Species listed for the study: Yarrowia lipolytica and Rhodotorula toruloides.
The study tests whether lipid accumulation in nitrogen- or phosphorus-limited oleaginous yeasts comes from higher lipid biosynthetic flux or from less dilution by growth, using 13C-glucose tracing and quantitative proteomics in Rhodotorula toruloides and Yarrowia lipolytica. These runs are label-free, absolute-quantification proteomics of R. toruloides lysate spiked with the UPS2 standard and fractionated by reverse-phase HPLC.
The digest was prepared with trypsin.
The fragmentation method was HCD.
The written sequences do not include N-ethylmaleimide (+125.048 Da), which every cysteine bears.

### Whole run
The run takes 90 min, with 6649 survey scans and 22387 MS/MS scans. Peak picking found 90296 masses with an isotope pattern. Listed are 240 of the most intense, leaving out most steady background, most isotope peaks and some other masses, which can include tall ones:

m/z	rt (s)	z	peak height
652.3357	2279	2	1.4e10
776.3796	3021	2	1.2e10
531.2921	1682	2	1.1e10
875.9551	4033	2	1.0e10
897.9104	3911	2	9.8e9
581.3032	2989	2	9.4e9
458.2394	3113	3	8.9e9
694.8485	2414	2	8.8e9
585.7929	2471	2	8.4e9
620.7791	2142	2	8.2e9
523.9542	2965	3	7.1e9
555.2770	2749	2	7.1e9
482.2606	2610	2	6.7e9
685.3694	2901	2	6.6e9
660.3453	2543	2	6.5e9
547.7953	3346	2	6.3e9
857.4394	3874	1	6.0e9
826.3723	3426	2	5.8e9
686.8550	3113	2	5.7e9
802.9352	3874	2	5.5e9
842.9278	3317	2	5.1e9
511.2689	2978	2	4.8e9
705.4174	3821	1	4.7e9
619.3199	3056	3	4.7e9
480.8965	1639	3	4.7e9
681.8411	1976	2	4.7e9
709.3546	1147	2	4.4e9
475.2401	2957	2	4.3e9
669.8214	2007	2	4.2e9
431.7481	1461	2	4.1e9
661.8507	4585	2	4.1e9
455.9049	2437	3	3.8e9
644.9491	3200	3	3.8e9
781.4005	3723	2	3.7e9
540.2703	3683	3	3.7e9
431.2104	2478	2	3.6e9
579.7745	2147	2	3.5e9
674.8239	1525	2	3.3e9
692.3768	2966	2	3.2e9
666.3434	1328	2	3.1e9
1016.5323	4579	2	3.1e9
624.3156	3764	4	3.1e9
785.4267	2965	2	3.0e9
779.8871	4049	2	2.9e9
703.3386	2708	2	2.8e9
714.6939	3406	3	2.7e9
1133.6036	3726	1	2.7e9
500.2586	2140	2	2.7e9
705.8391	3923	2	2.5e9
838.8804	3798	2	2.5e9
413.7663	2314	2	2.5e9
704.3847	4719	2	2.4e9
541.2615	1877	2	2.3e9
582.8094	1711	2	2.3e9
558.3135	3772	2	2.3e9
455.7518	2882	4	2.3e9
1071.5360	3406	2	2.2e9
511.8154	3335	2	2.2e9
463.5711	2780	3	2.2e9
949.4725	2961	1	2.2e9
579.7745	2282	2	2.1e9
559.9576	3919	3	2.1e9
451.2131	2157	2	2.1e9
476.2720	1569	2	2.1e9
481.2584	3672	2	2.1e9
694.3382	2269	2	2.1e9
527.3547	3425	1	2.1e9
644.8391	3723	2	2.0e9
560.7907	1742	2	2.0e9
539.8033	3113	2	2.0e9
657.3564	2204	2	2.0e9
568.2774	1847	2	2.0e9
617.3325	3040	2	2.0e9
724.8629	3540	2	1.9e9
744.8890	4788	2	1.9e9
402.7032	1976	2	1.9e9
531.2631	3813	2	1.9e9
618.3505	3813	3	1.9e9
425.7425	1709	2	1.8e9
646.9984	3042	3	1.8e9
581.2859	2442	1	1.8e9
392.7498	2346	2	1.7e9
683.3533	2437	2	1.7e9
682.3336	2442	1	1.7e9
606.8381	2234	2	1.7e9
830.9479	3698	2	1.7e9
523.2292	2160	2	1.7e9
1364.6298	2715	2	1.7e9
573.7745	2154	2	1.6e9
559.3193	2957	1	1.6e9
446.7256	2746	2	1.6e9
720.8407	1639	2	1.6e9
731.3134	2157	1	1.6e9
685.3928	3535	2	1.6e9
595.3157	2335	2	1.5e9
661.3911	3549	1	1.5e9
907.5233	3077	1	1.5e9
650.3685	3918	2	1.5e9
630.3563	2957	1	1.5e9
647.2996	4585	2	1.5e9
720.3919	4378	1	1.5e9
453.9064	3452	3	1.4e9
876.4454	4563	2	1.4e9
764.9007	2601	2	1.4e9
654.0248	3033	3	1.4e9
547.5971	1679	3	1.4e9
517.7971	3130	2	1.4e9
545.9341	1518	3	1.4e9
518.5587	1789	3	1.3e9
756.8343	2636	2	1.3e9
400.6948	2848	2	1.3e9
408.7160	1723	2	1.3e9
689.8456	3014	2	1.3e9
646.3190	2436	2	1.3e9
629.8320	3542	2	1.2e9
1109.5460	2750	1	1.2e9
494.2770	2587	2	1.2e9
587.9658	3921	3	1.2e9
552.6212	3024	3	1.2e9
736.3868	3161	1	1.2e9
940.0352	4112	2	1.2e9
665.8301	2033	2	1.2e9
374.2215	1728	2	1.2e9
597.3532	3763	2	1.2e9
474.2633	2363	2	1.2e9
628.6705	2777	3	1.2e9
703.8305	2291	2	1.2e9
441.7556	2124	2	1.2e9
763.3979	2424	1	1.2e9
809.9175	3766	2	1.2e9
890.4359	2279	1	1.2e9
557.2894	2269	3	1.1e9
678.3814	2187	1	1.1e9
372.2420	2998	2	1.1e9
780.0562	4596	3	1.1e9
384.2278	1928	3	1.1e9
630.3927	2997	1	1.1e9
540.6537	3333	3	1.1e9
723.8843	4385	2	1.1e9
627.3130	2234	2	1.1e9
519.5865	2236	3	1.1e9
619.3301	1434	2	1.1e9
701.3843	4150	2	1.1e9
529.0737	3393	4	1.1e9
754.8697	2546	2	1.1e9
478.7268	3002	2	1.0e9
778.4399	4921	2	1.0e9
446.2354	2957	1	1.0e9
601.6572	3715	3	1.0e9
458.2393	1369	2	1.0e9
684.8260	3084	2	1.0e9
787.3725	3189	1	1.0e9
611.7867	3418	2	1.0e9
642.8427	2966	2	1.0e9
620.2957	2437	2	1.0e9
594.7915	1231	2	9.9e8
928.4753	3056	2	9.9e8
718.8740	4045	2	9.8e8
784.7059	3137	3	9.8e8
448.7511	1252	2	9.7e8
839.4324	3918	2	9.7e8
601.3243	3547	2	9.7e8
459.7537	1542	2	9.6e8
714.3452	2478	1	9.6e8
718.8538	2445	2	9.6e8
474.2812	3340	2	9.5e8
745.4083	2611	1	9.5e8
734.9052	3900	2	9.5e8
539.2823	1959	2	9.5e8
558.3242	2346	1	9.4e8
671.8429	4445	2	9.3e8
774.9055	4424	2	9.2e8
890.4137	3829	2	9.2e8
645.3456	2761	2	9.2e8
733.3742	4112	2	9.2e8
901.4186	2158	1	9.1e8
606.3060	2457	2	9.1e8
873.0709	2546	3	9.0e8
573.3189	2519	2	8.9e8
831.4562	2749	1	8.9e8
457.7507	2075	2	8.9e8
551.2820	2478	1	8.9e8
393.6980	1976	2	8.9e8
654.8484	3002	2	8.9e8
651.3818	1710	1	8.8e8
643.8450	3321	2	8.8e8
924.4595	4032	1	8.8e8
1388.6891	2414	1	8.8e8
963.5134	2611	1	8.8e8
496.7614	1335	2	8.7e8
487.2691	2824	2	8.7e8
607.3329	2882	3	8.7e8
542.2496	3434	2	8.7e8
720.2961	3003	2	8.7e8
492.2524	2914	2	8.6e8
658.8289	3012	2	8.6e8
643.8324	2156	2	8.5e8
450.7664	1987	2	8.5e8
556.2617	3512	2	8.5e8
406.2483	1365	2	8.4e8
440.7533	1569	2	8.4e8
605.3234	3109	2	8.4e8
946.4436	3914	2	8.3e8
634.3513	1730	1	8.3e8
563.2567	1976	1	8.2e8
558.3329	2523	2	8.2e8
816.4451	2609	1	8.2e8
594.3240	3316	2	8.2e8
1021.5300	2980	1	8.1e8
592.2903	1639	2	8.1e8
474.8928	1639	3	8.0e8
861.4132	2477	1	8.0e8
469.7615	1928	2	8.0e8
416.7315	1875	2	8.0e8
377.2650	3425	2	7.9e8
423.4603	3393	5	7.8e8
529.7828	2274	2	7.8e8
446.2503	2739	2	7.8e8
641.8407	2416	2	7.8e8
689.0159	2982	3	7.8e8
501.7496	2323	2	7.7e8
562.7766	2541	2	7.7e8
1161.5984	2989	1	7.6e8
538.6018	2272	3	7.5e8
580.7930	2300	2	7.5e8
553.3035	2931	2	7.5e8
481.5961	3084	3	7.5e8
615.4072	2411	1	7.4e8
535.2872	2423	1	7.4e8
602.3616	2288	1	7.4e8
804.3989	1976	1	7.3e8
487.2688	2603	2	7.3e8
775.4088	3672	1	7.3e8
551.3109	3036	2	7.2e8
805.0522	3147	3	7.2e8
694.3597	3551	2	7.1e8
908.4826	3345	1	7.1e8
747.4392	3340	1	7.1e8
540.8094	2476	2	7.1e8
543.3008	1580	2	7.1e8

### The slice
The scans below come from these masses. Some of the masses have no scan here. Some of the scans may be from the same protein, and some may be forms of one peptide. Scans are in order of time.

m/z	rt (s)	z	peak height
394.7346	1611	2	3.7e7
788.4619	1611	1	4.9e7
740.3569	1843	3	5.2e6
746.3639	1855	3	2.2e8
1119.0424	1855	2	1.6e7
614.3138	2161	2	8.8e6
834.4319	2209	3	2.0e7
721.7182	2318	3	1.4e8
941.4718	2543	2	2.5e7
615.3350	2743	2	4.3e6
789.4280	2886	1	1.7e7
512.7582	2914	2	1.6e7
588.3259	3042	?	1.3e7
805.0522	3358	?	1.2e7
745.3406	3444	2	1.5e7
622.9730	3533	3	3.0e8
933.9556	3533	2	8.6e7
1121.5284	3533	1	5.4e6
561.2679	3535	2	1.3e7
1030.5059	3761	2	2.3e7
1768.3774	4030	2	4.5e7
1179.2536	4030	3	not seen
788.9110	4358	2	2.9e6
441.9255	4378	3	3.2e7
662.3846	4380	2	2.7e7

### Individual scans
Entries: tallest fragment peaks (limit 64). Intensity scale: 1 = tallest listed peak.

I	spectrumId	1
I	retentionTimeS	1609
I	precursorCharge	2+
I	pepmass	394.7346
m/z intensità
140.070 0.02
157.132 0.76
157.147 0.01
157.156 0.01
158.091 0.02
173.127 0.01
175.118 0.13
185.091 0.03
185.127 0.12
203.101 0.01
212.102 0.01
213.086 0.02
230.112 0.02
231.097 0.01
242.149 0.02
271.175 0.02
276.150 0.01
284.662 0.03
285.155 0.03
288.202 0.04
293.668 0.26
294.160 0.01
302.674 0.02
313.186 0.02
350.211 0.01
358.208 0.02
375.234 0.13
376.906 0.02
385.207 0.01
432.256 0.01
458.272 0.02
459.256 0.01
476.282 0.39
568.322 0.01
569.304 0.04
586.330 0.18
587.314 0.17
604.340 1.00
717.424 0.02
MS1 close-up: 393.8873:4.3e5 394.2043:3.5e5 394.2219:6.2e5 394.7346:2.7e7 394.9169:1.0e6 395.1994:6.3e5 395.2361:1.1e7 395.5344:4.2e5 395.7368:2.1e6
Top hit: AIQTSLR
Assignment confidence: 0.95
Source protein: BY PROTMAP: gi|472583233|gb|EMS20876.1| RAN protein binding protein [Rhodosporidium toruloides NP11] gi|647402642|emb|CDR48855.1| RHTO0S21e00298g1_1 [Rhodosporidium toruloides] (FGENESH: predicted gene_9.103, A0A0K3CNZ3)
Peak labels: y(1) at 175.118; y(2) at 288.202; y(3) at 375.234; y(4) at 476.282; y(5) at 604.340; y(5)²⁺ at 302.674; y(6) at 717.424; b(2) at 185.127; b(3) at 313.186; y(1)-NH3 at 158.091; y(2)-NH3 at 271.175; y(3)-NH3 at 358.208; y(4)-H2O at 458.272; y(4)-NH3 at 459.256; y(5)-H2O at 586.330; y(5)-NH3 at 587.314; y(5)-H2O²⁺ at 293.668; y(5)-NH3²⁺ at 294.160; y(6)-H2O²⁺ at 350.211; a(2) at 157.132; internal QT-H2O at 212.102; internal QT at 230.112; internal IQ at 242.149

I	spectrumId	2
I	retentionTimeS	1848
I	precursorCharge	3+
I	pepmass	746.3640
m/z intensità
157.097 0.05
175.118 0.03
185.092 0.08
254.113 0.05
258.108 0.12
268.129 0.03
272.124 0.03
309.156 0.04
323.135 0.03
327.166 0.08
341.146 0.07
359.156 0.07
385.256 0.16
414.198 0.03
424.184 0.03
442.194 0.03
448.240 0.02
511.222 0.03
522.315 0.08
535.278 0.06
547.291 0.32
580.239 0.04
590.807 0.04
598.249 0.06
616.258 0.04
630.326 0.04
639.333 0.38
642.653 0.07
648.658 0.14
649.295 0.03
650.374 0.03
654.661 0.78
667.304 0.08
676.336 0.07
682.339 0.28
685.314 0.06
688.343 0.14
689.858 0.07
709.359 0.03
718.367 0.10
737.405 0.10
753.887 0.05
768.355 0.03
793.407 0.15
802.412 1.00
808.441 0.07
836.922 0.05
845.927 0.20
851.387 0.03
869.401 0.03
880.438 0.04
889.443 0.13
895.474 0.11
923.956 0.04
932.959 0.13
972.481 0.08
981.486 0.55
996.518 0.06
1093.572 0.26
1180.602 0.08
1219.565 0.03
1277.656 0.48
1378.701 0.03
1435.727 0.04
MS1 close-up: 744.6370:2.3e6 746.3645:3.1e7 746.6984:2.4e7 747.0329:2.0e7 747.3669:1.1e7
Top hit: SSTPSSSPAGTPSPTSASQHPLR
Assignment confidence: 0.99
Source protein: mitogen-activated protein kinase kinase (AAT19DRAFT_15073, A0A2T0A9M0)
Peak labels: y(1) at 175.118; y(3) at 385.256; y(4) at 522.315; y(5) at 650.374; y(6) at 737.405; y(7) at 808.441; y(8) at 895.474; y(8)²⁺ at 448.240; y(9) at 996.518; y(10) at 1093.572; y(10)²⁺ at 547.291; y(11) at 1180.602; y(11)²⁺ at 590.807; y(12) at 1277.656; y(12)²⁺ at 639.333; y(13) at 1378.701; y(13)²⁺ at 689.858; y(14) at 1435.727; y(14)²⁺ at 718.367; y(15)²⁺ at 753.887; y(16)²⁺ at 802.412; y(17)²⁺ at 845.927; y(18)²⁺ at 889.443; y(19)²⁺ at 932.959; y(20)²⁺ at 981.486; y(20)³⁺ at 654.661; y(21)³⁺ at 688.343; y(12)-H2O²⁺ at 630.326; y(14)-H2O²⁺ at 709.359; y(16)-H2O²⁺ at 793.407; y(17)-H2O²⁺ at 836.922; y(18)-H2O²⁺ at 880.438; y(19)-H2O²⁺ at 923.956; y(20)-H2O²⁺ at 972.481; b(3)-H2O at 258.108; b(5)-H2O at 442.194; b(7)-H2O at 616.258; internal PS-CO at 157.097; internal PS at 185.092; internal PSS-H2O at 254.113; internal PSS at 272.124; internal PAGT at 327.166; internal PSSS at 359.156

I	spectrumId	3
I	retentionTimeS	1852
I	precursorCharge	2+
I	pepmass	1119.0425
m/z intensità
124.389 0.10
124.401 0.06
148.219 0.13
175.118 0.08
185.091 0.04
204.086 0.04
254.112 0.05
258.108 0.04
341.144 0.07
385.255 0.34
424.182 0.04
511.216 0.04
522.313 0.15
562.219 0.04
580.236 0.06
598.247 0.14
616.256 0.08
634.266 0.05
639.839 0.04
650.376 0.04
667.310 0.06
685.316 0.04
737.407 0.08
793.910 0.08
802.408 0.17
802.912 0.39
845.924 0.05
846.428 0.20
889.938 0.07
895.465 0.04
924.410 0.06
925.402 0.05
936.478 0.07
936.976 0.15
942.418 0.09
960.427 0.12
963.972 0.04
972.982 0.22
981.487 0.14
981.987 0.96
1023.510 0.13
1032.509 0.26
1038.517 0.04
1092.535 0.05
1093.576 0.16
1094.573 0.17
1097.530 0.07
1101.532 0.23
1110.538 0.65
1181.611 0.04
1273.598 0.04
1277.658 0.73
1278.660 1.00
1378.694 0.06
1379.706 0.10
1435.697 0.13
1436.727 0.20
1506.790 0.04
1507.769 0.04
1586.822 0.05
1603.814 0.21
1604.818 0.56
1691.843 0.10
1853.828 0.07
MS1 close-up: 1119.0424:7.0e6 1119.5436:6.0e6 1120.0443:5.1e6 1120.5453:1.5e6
Same neutral mass as scan 2, in a different charge state and at about the same time. Shared peaks include that scan's y(6), y(8), y(10), y(12), y(13), y(16)²⁺, y(17)²⁺ and y(20)²⁺.
Top hit: SSTPSSSPAGTPSPTSASQHPLR
Assignment confidence: 0.99
Source protein: mitogen-activated protein kinase kinase (AAT19DRAFT_15073, A0A2T0A9M0)
Peak labels: y(1) at 175.118; y(3) at 385.255; y(4) at 522.313; y(5) at 650.376; y(6) at 737.407; y(8) at 895.465; y(10) at 1093.576; y(12) at 1277.658; y(13) at 1378.694; y(15) at 1506.790; y(16) at 1603.814; y(16)²⁺ at 802.408; y(17)²⁺ at 845.924; y(20)²⁺ at 981.487; b(7) at 634.266; b(11) at 960.427; y(16)-NH3²⁺ at 793.910; y(20)-NH3²⁺ at 972.982; y(21)-NH3²⁺ at 1023.510; b(3)-H2O at 258.108; b(7)-H2O at 616.256; b(11)-H2O at 942.418; precursor-NH3²⁺ at 1110.538; y(10) 13C at 1094.573; y(12) 13C at 1278.660; y(13) 13C at 1379.706

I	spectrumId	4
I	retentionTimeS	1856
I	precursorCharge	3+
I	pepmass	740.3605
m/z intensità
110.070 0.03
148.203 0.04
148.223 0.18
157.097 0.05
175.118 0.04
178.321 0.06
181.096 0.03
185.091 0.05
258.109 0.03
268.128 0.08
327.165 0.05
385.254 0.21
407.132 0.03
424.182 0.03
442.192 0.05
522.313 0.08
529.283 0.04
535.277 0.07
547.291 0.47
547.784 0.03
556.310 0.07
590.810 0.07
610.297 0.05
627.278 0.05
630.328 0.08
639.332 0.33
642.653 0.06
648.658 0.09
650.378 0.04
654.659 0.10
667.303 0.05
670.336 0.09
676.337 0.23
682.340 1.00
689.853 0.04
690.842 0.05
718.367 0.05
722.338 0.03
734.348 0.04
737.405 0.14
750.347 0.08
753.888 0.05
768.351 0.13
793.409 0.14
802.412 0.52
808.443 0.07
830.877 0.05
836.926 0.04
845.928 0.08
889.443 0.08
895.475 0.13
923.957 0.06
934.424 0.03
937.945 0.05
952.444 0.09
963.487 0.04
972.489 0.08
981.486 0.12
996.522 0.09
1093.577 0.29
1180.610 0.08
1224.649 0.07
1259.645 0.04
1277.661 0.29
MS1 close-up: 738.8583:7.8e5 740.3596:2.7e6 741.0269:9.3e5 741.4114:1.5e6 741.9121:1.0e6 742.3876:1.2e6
Top hit: SSTPS(-h2o)SSPAGTPSPTSASQHPLR
Assignment confidence: 0.45
Other possibilities: SST(-h2o)PSSSPAGTPSPTSASQHPLR (confidence 0.20); S(-h2o)STPSSSPAGTPSPTSASQHPLR (confidence 0.10); SS(-h2o)TPSSSPAGTPSPTSASQHPLR (confidence 0.10)
Source protein: mitogen-activated protein kinase kinase (AAT19DRAFT_15073, A0A2T0A9M0)
Peak labels, assuming the first: y(1) at 175.118; y(3) at 385.254; y(4) at 522.313; y(5) at 650.378; y(6) at 737.405; y(7) at 808.443; y(8) at 895.475; y(9) at 996.522; y(10) at 1093.577; y(10)²⁺ at 547.291; y(11) at 1180.610; y(11)²⁺ at 590.810; y(12) at 1277.661; y(12)²⁺ at 639.332; y(13)²⁺ at 689.853; y(14)²⁺ at 718.367; y(15)²⁺ at 753.888; y(16)²⁺ at 802.412; y(17)²⁺ at 845.928; y(18)²⁺ at 889.443; y(19)²⁺ at 923.957; y(20)²⁺ at 972.489; y(20)³⁺ at 648.658; y(21)³⁺ at 682.340; b(5) at 442.192; y(12)-H2O at 1259.645; y(12)-H2O²⁺ at 630.328; y(16)-H2O²⁺ at 793.409; y(17)-H2O²⁺ at 836.926; y(20)-H2O²⁺ at 963.487; b(3)-H2O at 258.109; b(5)-H2O at 424.182; internal SP-CO at 157.097; internal SP at 185.091; internal TPS(-h2o) at 268.128; internal PAGT at 327.165; Imm-H at 110.070

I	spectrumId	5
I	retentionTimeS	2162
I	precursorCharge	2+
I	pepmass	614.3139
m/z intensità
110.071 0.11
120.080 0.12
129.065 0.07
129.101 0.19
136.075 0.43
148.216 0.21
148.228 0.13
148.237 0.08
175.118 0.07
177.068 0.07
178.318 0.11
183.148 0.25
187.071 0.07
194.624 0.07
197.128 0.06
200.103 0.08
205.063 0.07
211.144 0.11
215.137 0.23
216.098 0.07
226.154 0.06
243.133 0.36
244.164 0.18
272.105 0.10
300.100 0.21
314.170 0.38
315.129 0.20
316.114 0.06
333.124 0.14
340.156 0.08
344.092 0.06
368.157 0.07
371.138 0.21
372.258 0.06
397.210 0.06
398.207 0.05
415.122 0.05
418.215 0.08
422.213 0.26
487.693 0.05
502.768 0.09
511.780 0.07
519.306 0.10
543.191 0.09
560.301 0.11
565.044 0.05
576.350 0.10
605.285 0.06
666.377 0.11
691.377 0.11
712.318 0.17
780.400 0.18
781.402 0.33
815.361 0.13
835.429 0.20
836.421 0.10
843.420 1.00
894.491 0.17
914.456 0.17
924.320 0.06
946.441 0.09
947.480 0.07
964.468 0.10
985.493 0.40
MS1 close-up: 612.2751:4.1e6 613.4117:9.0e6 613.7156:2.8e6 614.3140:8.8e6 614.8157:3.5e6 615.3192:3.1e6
Top hit: LEAAPADLQGDK
Assignment confidence: 0.90
Source protein: Uncharacterized protein (FGENESH: predicted gene_1.168, A0A0K3C6P3)
Peak labels: y(5) at 560.301; y(8) at 843.420; y(8)²⁺ at 422.213; y(9) at 914.456; y(10) at 985.493; b(2) at 243.133; b(3) at 314.170; b(8) at 781.402; y(1)-H2O at 129.101; a(2) at 215.137; internal PADL at 397.210

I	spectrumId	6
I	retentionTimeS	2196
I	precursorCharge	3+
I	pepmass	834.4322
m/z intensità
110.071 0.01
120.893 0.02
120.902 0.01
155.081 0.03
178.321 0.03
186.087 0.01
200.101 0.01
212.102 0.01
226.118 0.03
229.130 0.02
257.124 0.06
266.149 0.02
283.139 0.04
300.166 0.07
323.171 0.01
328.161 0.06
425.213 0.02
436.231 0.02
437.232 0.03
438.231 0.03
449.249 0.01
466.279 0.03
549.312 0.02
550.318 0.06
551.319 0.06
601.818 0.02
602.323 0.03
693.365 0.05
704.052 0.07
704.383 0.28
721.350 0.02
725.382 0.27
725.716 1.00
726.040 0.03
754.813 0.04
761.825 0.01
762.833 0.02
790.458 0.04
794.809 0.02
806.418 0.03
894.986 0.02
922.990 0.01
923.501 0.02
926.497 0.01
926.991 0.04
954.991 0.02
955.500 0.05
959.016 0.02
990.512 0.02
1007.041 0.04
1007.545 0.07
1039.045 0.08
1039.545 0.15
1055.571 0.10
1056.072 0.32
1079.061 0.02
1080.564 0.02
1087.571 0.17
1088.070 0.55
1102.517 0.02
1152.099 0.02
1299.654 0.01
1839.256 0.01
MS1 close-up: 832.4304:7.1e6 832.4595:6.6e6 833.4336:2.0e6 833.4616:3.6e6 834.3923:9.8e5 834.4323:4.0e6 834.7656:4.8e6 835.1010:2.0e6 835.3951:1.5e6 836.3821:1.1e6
Top hit: GAAGAPPAGPGGRPGQPPAM(ox)PAGVPPPR
Assignment confidence: 0.90
Source protein: Polyadenylate-binding protein (AAT19DRAFT_14549, A0A2T0A8G4)
Peak labels: y(4) at 466.279; y(8) at 790.458; y(12)²⁺ at 601.818; y(19)²⁺ at 926.497; y(20)²⁺ at 954.991; y(21)²⁺ at 990.512; y(22)²⁺ at 1039.045; y(23)²⁺ at 1087.571; b(3) at 200.101; b(4) at 257.124; b(5) at 328.161; b(6) at 425.213; b(16) at 1299.654; y(4)-NH3 at 449.249; y(20)-CH4SO²⁺ at 922.990; y(22)-CH4SO²⁺ at 1007.041; y(23)-CH4SO²⁺ at 1055.571; y(23)-NH3²⁺ at 1079.061; a(4) at 229.130; a(5) at 300.166; y(12)²⁺ 13C at 602.323; y(22)-CH4SO²⁺ 13C at 1007.545; y(22)²⁺ 13C at 1039.545

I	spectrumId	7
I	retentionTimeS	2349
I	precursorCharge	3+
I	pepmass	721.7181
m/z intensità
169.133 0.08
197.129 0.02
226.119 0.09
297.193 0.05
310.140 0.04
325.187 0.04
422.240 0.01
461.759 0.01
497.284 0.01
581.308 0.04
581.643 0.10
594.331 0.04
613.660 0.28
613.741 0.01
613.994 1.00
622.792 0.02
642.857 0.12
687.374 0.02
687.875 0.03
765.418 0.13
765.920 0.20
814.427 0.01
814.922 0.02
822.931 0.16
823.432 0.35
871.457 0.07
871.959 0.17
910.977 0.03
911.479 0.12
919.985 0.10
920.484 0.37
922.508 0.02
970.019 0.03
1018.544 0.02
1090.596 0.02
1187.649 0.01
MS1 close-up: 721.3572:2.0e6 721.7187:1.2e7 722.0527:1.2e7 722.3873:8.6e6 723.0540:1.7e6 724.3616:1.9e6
Top hit: GAPVPPN(deam)GVPRPAAQAGQPPQR
Assignment confidence: 0.40
Source protein: Polyadenylate-binding protein (AAT19DRAFT_14549, A0A2T0A8G4), if the peptide is right
Peak labels: y(4) at 497.284; y(13)²⁺ at 687.374; y(15)²⁺ at 765.418; y(16)²⁺ at 822.931; y(17)²⁺ at 871.457; y(18)²⁺ at 919.985; b(3) at 226.119; b(4) at 325.187; b(5) at 422.240; y(16)-NH3²⁺ at 814.427; y(18)-NH3²⁺ at 911.479; a(4) at 297.193; y(13)²⁺ 13C at 687.875; y(15)²⁺ 13C at 765.920; y(16)-NH3²⁺ 13C at 814.922

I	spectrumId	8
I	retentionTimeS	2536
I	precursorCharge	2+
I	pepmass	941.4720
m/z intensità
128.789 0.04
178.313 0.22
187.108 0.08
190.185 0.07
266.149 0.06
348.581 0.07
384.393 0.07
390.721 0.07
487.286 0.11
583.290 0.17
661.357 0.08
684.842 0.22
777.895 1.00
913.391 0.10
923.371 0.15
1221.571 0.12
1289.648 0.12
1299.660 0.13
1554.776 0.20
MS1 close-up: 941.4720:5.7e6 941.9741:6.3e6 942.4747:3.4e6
Top hit: GAAGAPPAGPGGRPGQPPAMPA
Assignment confidence: 0.60
Source protein: Polyadenylate-binding protein (AAT19DRAFT_14549, A0A2T0A8G4), if the peptide is right
Peak labels: y(2) at 187.108; y(6) at 583.290; y(14) at 1289.648; y(17) at 1554.776; y(17)²⁺ at 777.895; b(16) at 1299.660; internal APP at 266.149

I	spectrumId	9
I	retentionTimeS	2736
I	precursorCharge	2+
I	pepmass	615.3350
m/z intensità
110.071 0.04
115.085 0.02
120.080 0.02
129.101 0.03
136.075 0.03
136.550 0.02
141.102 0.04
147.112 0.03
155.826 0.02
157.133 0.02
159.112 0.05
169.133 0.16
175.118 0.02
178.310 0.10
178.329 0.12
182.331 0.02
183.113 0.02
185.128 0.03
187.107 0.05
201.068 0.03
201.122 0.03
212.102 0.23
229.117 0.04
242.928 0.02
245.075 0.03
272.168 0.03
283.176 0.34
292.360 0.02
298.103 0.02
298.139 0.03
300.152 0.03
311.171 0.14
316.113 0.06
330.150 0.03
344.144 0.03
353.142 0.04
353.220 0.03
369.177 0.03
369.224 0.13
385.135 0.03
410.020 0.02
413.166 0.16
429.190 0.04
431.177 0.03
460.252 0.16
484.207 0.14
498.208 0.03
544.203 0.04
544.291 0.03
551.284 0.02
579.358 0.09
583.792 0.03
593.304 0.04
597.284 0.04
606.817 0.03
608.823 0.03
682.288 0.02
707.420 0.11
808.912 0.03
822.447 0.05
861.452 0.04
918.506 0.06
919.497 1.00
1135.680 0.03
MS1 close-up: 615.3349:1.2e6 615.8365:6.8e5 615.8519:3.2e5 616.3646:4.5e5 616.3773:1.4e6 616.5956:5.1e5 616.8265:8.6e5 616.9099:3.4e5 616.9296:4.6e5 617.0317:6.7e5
Top hit: GGPVPN(deam)GAPIPPR
Assignment confidence: 0.99
Source protein: Polyadenylate-binding protein (AAT19DRAFT_14549, A0A2T0A8G4)
Peak labels: y(1) at 175.118; y(2) at 272.168; y(3) at 369.224; y(5) at 579.358; y(7) at 707.420; y(8) at 822.447; y(9) at 919.497; y(9)²⁺ at 460.252; b(3) at 212.102; b(4) at 311.171; b(10) at 861.452; a(4) at 283.176; precursor-NH3²⁺ at 606.817; internal VPN(deam)G at 369.177; internal PN(deam)GAPI at 551.284

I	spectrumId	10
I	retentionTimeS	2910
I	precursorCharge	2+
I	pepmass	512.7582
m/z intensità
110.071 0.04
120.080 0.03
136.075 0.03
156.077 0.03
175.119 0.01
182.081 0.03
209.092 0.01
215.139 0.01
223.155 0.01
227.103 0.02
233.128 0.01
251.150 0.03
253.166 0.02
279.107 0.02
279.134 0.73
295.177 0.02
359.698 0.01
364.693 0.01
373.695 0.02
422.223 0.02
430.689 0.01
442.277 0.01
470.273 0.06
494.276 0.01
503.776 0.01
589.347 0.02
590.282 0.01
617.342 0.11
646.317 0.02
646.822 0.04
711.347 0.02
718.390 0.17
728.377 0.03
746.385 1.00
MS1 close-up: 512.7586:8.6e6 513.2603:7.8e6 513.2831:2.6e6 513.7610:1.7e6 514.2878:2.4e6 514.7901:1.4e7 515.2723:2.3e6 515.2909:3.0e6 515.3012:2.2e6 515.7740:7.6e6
Top hit: LRAEFEPY
Assignment confidence: 0.95
Source protein: Polyadenylate-binding protein (AAT19DRAFT_14549, A0A2T0A8G4)
Peak labels: y(1) at 182.081; y(2) at 279.134; b(4) at 470.273; b(5) at 617.342; b(6) at 746.385; b(6)²⁺ at 373.695; b(7)²⁺ at 422.223; b(2)-NH3 at 253.166; b(6)-H2O at 728.377; b(6)-H2O²⁺ at 364.693; a(4) at 442.277; a(5) at 589.347; a(6) at 718.390; internal EP-H2O at 209.092; internal EP at 227.103; Imm-F at 120.080; Imm-Y at 136.075

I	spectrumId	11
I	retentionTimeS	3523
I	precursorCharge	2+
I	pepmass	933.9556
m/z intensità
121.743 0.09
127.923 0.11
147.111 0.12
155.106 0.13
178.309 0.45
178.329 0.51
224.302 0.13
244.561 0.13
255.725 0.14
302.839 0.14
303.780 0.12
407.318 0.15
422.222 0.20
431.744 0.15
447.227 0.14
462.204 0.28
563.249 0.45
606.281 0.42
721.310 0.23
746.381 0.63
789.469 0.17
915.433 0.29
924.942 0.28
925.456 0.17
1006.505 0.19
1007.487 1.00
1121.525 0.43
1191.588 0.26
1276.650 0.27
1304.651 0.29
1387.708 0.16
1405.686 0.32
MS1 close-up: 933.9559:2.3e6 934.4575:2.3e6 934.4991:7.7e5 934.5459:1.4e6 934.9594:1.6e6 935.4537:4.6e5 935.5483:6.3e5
Relative to scan 10, this peptide measures about 842.39 Da heavier. Shared peaks include that scan's b(6) and b(7)²⁺. Shifted by that mass: that scan's y(2) to 1121.525 (y(9) here).
Top hit: LRAEFEPYGQITSCK
Assignment confidence: 0.99
Source protein: Polyadenylate-binding protein (AAT19DRAFT_14549, A0A2T0A8G4)
Peak labels: y(1) at 147.111; y(3) at 462.204; y(4) at 563.249; y(9) at 1121.525; b(6) at 746.381; b(7)²⁺ at 422.222; b(8) at 1006.505; b(10) at 1191.588; b(11) at 1304.651; b(12) at 1405.686; b(12)-H2O at 1387.708; precursor-H2O²⁺ at 924.942; precursor-NH3²⁺ at 925.456

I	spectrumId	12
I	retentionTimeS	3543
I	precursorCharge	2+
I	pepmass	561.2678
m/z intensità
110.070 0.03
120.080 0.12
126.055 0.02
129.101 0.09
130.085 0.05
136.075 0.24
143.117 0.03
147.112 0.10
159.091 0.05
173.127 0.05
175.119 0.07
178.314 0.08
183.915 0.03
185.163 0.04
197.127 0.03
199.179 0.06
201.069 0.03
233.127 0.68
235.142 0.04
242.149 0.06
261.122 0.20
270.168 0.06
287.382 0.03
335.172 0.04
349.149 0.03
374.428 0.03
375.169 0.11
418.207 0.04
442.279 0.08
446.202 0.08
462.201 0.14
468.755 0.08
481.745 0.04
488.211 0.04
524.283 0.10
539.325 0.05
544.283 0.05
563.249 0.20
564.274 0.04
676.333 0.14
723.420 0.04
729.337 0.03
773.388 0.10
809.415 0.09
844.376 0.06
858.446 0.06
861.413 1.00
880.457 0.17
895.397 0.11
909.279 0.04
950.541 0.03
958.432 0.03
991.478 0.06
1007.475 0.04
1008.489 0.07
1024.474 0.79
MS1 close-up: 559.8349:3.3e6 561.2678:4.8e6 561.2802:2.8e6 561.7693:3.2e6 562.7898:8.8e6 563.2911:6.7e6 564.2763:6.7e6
Relative to scan 11, this peptide measures about 745.38 Da lighter. Shared peaks include scan 11's y(1), y(3) and y(4). Shifted by that mass: that scan's b(8) to 261.122 (b(2) here), b(10) to 446.202 (b(4) here).
Top hit: PYGQITSCK
Assignment confidence: 0.99
Source protein: Polyadenylate-binding protein (AAT19DRAFT_14549, A0A2T0A8G4)
Peak labels: y(1) at 147.112; y(2) at 375.169; y(3) at 462.201; y(4) at 563.249; y(5) at 676.333; y(7) at 861.413; y(8) at 1024.474; b(2) at 261.122; b(4) at 446.202; y(1)-H2O at 129.101; y(1)-NH3 at 130.085; a(2) at 233.127; a(4) at 418.207; internal QI at 242.149; internal YGQ at 349.149; Imm-Y at 136.075

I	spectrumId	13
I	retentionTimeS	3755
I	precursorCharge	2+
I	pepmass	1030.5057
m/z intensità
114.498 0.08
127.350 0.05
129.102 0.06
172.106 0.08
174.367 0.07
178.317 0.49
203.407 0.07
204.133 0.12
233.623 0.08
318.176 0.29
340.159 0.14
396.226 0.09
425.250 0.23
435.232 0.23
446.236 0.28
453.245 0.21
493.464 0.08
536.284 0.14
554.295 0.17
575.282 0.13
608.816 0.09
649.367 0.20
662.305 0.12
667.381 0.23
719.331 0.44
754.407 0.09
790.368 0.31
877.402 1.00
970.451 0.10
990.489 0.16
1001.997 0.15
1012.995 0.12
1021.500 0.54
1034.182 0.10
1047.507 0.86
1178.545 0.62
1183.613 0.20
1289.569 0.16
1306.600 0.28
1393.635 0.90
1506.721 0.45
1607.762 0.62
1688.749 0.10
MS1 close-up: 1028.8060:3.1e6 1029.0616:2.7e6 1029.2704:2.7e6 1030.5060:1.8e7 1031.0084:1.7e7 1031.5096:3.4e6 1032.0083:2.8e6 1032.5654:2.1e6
Top hit: GPGAGLTLSQMGISAGSEGAGGGK
Assignment confidence: 0.99
Source protein: mitogen-activated protein kinase kinase (AAT19DRAFT_15073, A0A2T0A9M0)
Peak labels: y(2) at 204.133; y(4) at 318.176; y(6) at 446.236; y(7) at 575.282; y(8) at 662.305; y(9) at 719.331; y(10) at 790.368; y(11) at 877.402; y(12) at 990.489; y(13) at 1047.507; y(14) at 1178.545; y(15) at 1306.600; y(16) at 1393.635; y(17) at 1506.721; y(18) at 1607.762; y(23)²⁺ at 1001.997; b(5) at 340.159; b(6) at 453.245; b(7) at 554.295; b(8) at 667.381; b(9) at 754.407; b(13) at 1183.613; y(1)-H2O at 129.102; y(15)-NH3 at 1289.569; b(6)-H2O at 435.232; b(7)-H2O at 536.284; b(8)-H2O at 649.367; a(6) at 425.250; precursor-H2O²⁺ at 1021.500; internal PGAGL at 396.226

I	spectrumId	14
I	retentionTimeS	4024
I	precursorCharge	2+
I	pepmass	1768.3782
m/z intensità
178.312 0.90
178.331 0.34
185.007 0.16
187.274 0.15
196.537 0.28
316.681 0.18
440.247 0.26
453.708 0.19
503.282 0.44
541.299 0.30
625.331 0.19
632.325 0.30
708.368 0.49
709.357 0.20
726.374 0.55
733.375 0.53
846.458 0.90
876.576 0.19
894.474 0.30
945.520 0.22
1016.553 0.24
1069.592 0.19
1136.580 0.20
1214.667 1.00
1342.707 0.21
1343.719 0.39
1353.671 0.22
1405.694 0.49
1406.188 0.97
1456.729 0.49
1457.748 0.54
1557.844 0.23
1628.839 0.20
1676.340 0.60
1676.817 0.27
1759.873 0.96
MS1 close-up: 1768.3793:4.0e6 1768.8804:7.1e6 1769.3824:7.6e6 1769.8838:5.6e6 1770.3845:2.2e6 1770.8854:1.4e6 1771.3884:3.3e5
Top hit: GGAPLTQTPAGGGATGTQEGQAAVDQPTAVLTEEAVGK
Assignment confidence: 0.90
Source protein: mitogen-activated protein kinase kinase (AAT19DRAFT_15073, A0A2T0A9M0)
Peak labels: y(5) at 503.282; y(6) at 632.325; y(7) at 733.375; y(8) at 846.458; y(9) at 945.520; y(10) at 1016.553; y(12) at 1214.667; y(13) at 1342.707; y(14) at 1457.748; y(30)²⁺ at 1405.694; b(7) at 625.331; b(8) at 726.374; b(10) at 894.474; b(14) at 1136.580; b(8)-H2O at 708.368; b(8)-NH3 at 709.357; precursor-NH3²⁺ at 1759.873; internal PLTQT at 541.299; y(30)²⁺ 13C at 1406.188

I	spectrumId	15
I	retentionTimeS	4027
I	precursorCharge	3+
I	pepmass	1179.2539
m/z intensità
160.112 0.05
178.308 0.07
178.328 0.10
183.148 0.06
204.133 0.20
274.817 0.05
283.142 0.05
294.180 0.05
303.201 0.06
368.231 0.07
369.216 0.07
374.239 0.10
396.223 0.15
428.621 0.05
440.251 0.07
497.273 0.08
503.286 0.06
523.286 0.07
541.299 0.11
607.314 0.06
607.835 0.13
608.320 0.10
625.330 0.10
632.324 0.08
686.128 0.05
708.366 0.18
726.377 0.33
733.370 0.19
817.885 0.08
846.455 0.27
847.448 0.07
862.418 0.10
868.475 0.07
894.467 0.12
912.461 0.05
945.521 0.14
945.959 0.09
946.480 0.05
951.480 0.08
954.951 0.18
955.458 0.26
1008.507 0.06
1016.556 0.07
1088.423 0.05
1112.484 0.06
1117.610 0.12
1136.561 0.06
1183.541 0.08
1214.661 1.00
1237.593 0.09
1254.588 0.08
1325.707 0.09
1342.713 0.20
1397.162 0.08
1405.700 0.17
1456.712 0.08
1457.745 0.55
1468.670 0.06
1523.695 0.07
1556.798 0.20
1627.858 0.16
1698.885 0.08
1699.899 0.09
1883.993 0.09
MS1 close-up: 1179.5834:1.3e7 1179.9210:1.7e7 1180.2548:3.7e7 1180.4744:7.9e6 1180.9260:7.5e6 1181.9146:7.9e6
Same neutral mass as scan 14, in a different charge state and at about the same time. Recurring here: scan 14's y(7), y(8), y(9), y(10), y(12), y(13), y(14) and y(30)²⁺.
Top hit: GGAPLTQTPAGGGATGTQEGQAAVDQPTAVLTEEAVGK
Assignment confidence: 0.99
Source protein: mitogen-activated protein kinase kinase (AAT19DRAFT_15073, A0A2T0A9M0)
Peak labels: y(2) at 204.133; y(3) at 303.201; y(4) at 374.239; y(5) at 503.286; y(6) at 632.324; y(7) at 733.370; y(8) at 846.455; y(9) at 945.521; y(10) at 1016.556; y(11) at 1117.610; y(12) at 1214.661; y(12)²⁺ at 607.835; y(13) at 1342.713; y(14) at 1457.745; y(15) at 1556.798; y(16) at 1627.858; y(17) at 1698.885; y(19) at 1883.993; y(30)²⁺ at 1405.700; b(4) at 283.142; b(5) at 396.223; b(6) at 497.273; b(7) at 625.330; b(8) at 726.377; b(10) at 894.467; b(11) at 951.480; b(12) at 1008.507; b(14) at 1136.561; y(13)-NH3 at 1325.707; y(30)-NH3²⁺ at 1397.162; b(7)-H2O at 607.314; b(8)-H2O at 708.366; a(5) at 368.231; internal PLTQ at 440.251; internal PLTQT at 541.299; y(17) 13C at 1699.899

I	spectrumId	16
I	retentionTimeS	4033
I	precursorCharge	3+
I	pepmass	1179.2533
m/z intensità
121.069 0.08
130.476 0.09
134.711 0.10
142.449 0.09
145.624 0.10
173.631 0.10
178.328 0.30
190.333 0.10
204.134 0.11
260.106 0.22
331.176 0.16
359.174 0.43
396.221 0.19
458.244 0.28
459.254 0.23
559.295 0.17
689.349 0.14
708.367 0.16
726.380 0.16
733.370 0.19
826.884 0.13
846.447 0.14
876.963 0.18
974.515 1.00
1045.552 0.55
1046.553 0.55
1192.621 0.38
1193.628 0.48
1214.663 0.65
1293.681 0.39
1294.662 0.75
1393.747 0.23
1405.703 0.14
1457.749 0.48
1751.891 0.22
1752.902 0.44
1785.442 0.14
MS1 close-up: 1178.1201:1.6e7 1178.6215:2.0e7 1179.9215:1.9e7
The same precursor as scan 15 and at about the same time. The peaks in common include that scan's b(5), b(8), y(2), y(7), y(8), y(12), y(14) and y(30)²⁺.
Top hit: GGAPLTQTPAGGGATGTQEGQAAVDQPTAVLTEEAVGK
Assignment confidence: 0.60
Source protein: mitogen-activated protein kinase kinase (AAT19DRAFT_15073, A0A2T0A9M0), if the peptide is right
Peak labels: y(2) at 204.134; y(7) at 733.370; y(8) at 846.447; y(12) at 1214.663; y(14) at 1457.749; y(30)²⁺ at 1405.703; b(5) at 396.221; b(8) at 726.380; b(16) at 1294.662; b(8)-H2O at 708.367

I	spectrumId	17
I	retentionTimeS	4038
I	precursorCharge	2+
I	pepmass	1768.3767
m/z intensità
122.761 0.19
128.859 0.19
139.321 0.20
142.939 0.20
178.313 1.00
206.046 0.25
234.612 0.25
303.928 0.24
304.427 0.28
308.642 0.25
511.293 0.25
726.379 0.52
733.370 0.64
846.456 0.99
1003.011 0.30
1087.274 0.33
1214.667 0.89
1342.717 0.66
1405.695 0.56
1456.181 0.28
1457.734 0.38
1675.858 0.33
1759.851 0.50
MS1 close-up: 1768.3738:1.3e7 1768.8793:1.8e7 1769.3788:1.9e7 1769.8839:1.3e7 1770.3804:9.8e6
Same neutral mass as scan 15, at another charge and at about the same time. The peaks in common include that scan's b(8), y(7), y(8), y(12), y(13), y(14) and y(30)²⁺.
Top hit: GGAPLTQTPAGGGATGTQEGQAAVDQPTAVLTEEAVGK
Assignment confidence: 0.60
Source protein: mitogen-activated protein kinase kinase (AAT19DRAFT_15073, A0A2T0A9M0), if the peptide is right
Peak labels: y(7) at 733.370; y(8) at 846.456; y(12) at 1214.667; y(13) at 1342.717; y(14) at 1457.734; y(30)²⁺ at 1405.695; y(35)²⁺ at 1675.858; b(8) at 726.379; precursor-NH3²⁺ at 1759.851

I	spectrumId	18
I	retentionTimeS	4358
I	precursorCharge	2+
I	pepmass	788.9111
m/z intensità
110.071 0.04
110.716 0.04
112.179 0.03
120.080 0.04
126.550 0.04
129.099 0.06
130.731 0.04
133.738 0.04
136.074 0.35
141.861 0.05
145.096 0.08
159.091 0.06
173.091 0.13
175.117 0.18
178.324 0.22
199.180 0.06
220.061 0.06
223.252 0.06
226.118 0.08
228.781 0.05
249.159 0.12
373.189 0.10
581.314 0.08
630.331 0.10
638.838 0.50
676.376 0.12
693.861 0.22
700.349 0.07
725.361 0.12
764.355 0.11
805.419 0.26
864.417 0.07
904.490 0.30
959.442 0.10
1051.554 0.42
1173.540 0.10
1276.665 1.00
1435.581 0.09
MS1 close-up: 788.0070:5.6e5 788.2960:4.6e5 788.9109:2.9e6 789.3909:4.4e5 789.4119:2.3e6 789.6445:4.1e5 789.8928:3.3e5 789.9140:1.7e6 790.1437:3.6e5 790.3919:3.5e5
Top hit: TAQPQFVESVMAIR
Assignment confidence: 0.99
Source protein: BY PROTMAP: gi|472583233|gb|EMS20876.1| RAN protein binding protein [Rhodosporidium toruloides NP11] gi|647402642|emb|CDR48855.1| RHTO0S21e00298g1_1 [Rhodosporidium toruloides] (FGENESH: predicted gene_9.103, A0A0K3CNZ3)
Peak labels: y(1) at 175.117; y(6) at 676.376; y(7) at 805.419; y(8) at 904.490; y(9) at 1051.554; y(11) at 1276.665; y(11)²⁺ at 638.838; b(2) at 173.091; y(11)-NH3²⁺ at 630.331; y(12)-H2O²⁺ at 693.861; a(2) at 145.096; internal QP at 226.118; Imm-F at 120.080

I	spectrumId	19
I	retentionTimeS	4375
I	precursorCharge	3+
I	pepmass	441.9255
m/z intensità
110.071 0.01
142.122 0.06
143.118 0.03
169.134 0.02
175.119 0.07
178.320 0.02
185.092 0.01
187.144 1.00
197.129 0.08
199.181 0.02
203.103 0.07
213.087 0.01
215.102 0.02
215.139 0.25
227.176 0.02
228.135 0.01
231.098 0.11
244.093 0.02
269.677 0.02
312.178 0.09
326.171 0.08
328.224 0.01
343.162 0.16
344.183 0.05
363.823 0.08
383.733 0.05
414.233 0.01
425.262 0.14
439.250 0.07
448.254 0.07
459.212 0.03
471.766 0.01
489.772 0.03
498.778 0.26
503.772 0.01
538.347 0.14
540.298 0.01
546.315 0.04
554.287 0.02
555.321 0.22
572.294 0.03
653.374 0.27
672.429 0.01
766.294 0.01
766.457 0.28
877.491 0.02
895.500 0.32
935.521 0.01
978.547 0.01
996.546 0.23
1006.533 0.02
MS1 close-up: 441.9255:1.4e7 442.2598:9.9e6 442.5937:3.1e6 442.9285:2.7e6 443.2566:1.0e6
Top hit: TIITELDILHR
Assignment confidence: 0.99
Source protein: mitogen-activated protein kinase kinase (AAT19DRAFT_15073, A0A2T0A9M0)
Peak labels: y(1) at 175.119; y(2) at 312.178; y(3) at 425.262; y(4) at 538.347; y(4)²⁺ at 269.677; y(5) at 653.374; y(6) at 766.457; y(6)²⁺ at 383.733; y(7) at 895.500; y(7)²⁺ at 448.254; y(8) at 996.546; y(8)²⁺ at 498.778; y(9)²⁺ at 555.321; b(2) at 215.139; b(3) at 328.224; y(7)-H2O at 877.491; y(7)-H2O²⁺ at 439.250; y(8)-H2O²⁺ at 489.772; y(9)-H2O²⁺ at 546.315; b(2)-H2O at 197.129; b(5)-H2O at 540.298; a(2) at 187.144; internal II-CO at 199.181; internal TE-CO at 203.103; internal TE-H2O at 213.087; internal II at 227.176; internal TE at 231.098; internal ITE-H2O at 326.171; internal ITE at 344.183; internal TELD at 459.212; Imm-H at 110.071

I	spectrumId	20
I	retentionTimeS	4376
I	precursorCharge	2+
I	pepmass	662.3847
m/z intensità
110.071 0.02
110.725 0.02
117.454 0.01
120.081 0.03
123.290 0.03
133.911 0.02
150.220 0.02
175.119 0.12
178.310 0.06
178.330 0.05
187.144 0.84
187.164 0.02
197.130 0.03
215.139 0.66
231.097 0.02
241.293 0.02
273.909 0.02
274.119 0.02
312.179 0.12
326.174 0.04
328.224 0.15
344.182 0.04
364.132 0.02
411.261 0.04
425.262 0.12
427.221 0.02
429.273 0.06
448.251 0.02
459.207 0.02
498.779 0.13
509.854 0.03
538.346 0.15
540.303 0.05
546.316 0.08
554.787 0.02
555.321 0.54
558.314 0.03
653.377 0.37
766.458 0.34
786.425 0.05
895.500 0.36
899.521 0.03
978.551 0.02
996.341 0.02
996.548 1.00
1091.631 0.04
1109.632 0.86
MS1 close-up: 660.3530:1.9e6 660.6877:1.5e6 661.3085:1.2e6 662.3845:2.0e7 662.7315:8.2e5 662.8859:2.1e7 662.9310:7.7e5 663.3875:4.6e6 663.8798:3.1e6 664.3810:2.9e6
Same neutral mass as scan 19, at another charge and at about the same time. Shared peaks include that scan's y(4), y(5), y(6), y(7), y(7)²⁺, y(8), y(8)²⁺ and y(9)²⁺.
Top hit: TIITELDILHR
Assignment confidence: 0.99
Source protein: mitogen-activated protein kinase kinase (AAT19DRAFT_15073, A0A2T0A9M0)
Peak labels: y(1) at 175.119; y(2) at 312.179; y(3) at 425.262; y(4) at 538.346; y(5) at 653.377; y(6) at 766.458; y(7) at 895.500; y(7)²⁺ at 448.251; y(8) at 996.548; y(8)²⁺ at 498.779; y(9) at 1109.632; y(9)²⁺ at 555.321; b(2) at 215.139; b(3) at 328.224; b(4) at 429.273; b(5) at 558.314; b(7) at 786.425; y(9)-H2O at 1091.631; y(9)-H2O²⁺ at 546.316; b(2)-H2O at 197.130; b(4)-H2O at 411.261; b(5)-H2O at 540.303; a(2) at 187.144; internal TE at 231.097; internal ITE-H2O at 326.174; internal ITE at 344.182; internal TELD at 459.207; Imm-H at 110.071

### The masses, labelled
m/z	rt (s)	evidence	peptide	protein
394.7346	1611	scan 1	AIQTSLR	BY PROTMAP: gi|472583233|gb|EMS20876.1| RAN protein binding protein [Rhodosporidium toruloides NP11] gi|647402642|emb|CDR48855.1| RHTO0S21e00298g1_1 [Rhodosporidium toruloides] (A0A0K3CNZ3)
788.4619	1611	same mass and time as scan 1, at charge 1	AIQTSLR	BY PROTMAP: gi|472583233|gb|EMS20876.1| RAN protein binding protein [Rhodosporidium toruloides NP11] gi|647402642|emb|CDR48855.1| RHTO0S21e00298g1_1 [Rhodosporidium toruloides] (A0A0K3CNZ3)
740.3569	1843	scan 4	SSTPS(-h2o)SSPAGTPSPTSASQHPLR (site uncertain)	mitogen-activated protein kinase kinase (A0A2T0A9M0)
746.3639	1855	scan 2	SSTPSSSPAGTPSPTSASQHPLR	mitogen-activated protein kinase kinase (A0A2T0A9M0)
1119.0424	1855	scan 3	SSTPSSSPAGTPSPTSASQHPLR	mitogen-activated protein kinase kinase (A0A2T0A9M0)
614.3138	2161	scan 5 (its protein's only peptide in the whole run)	LEAAPADLQGDK	Uncharacterized protein (A0A0K3C6P3) (rests on one peptide)
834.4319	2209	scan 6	GAAGAPPAGPGGRPGQPPAM(ox)PAGVPPPR	Polyadenylate-binding protein (A0A2T0A8G4)
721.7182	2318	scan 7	GAPVPPN(deam)GVPRPAAQAGQPPQR (only a guess)	Polyadenylate-binding protein (A0A2T0A8G4), if the peptide is right
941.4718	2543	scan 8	GAAGAPPAGPGGRPGQPPAMPA (uncertain)	Polyadenylate-binding protein (A0A2T0A8G4), if the peptide is right
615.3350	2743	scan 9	GGPVPN(deam)GAPIPPR	Polyadenylate-binding protein (A0A2T0A8G4)
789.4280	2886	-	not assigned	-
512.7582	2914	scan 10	LRAEFEPY	Polyadenylate-binding protein (A0A2T0A8G4)
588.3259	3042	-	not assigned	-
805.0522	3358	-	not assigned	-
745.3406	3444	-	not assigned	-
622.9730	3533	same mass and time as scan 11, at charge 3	LRAEFEPYGQITSCK	Polyadenylate-binding protein (A0A2T0A8G4)
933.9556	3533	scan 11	LRAEFEPYGQITSCK	Polyadenylate-binding protein (A0A2T0A8G4)
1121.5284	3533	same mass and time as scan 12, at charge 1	PYGQITSCK	Polyadenylate-binding protein (A0A2T0A8G4)
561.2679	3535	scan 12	PYGQITSCK	Polyadenylate-binding protein (A0A2T0A8G4)
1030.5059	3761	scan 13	GPGAGLTLSQMGISAGSEGAGGGK	mitogen-activated protein kinase kinase (A0A2T0A9M0)
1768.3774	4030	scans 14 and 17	GGAPLTQTPAGGGATGTQEGQAAVDQPTAVLTEEAVGK	mitogen-activated protein kinase kinase (A0A2T0A9M0)
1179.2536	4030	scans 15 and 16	GGAPLTQTPAGGGATGTQEGQAAVDQPTAVLTEEAVGK	mitogen-activated protein kinase kinase (A0A2T0A9M0)
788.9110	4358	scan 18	TAQPQFVESVMAIR	BY PROTMAP: gi|472583233|gb|EMS20876.1| RAN protein binding protein [Rhodosporidium toruloides NP11] gi|647402642|emb|CDR48855.1| RHTO0S21e00298g1_1 [Rhodosporidium toruloides] (A0A0K3CNZ3)
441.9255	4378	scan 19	TIITELDILHR	mitogen-activated protein kinase kinase (A0A2T0A9M0)
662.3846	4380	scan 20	TIITELDILHR	mitogen-activated protein kinase kinase (A0A2T0A9M0)

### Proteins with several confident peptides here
- Scans 1 and 18: 2 peptides of BY PROTMAP: gi|472583233|gb|EMS20876.1| RAN protein binding protein [Rhodosporidium toruloides NP11] gi|647402642|emb|CDR48855.1| RHTO0S21e00298g1_1 [Rhodosporidium toruloides] (FGENESH: predicted gene_9.103, A0A0K3CNZ3). These scans cover residues 361-374 and 428-434 of its 509 residues.
- Scans 2, 3, 4, 13, 14, 15, 19 and 20: 4 peptides of mitogen-activated protein kinase kinase (AAT19DRAFT_15073, A0A2T0A9M0). These scans cover residues 49-86, 204-226, 281-304 and 431-441 of its 679 residues. Scans 16 and 17 may belong here too.
- Scans 6, 9, 10, 11 and 12: 5 peptides of Polyadenylate-binding protein (AAT19DRAFT_14549, A0A2T0A8G4). These scans cover residues 373-387 and 539-579 of its 715 residues. Scans 7 and 8 may belong here too.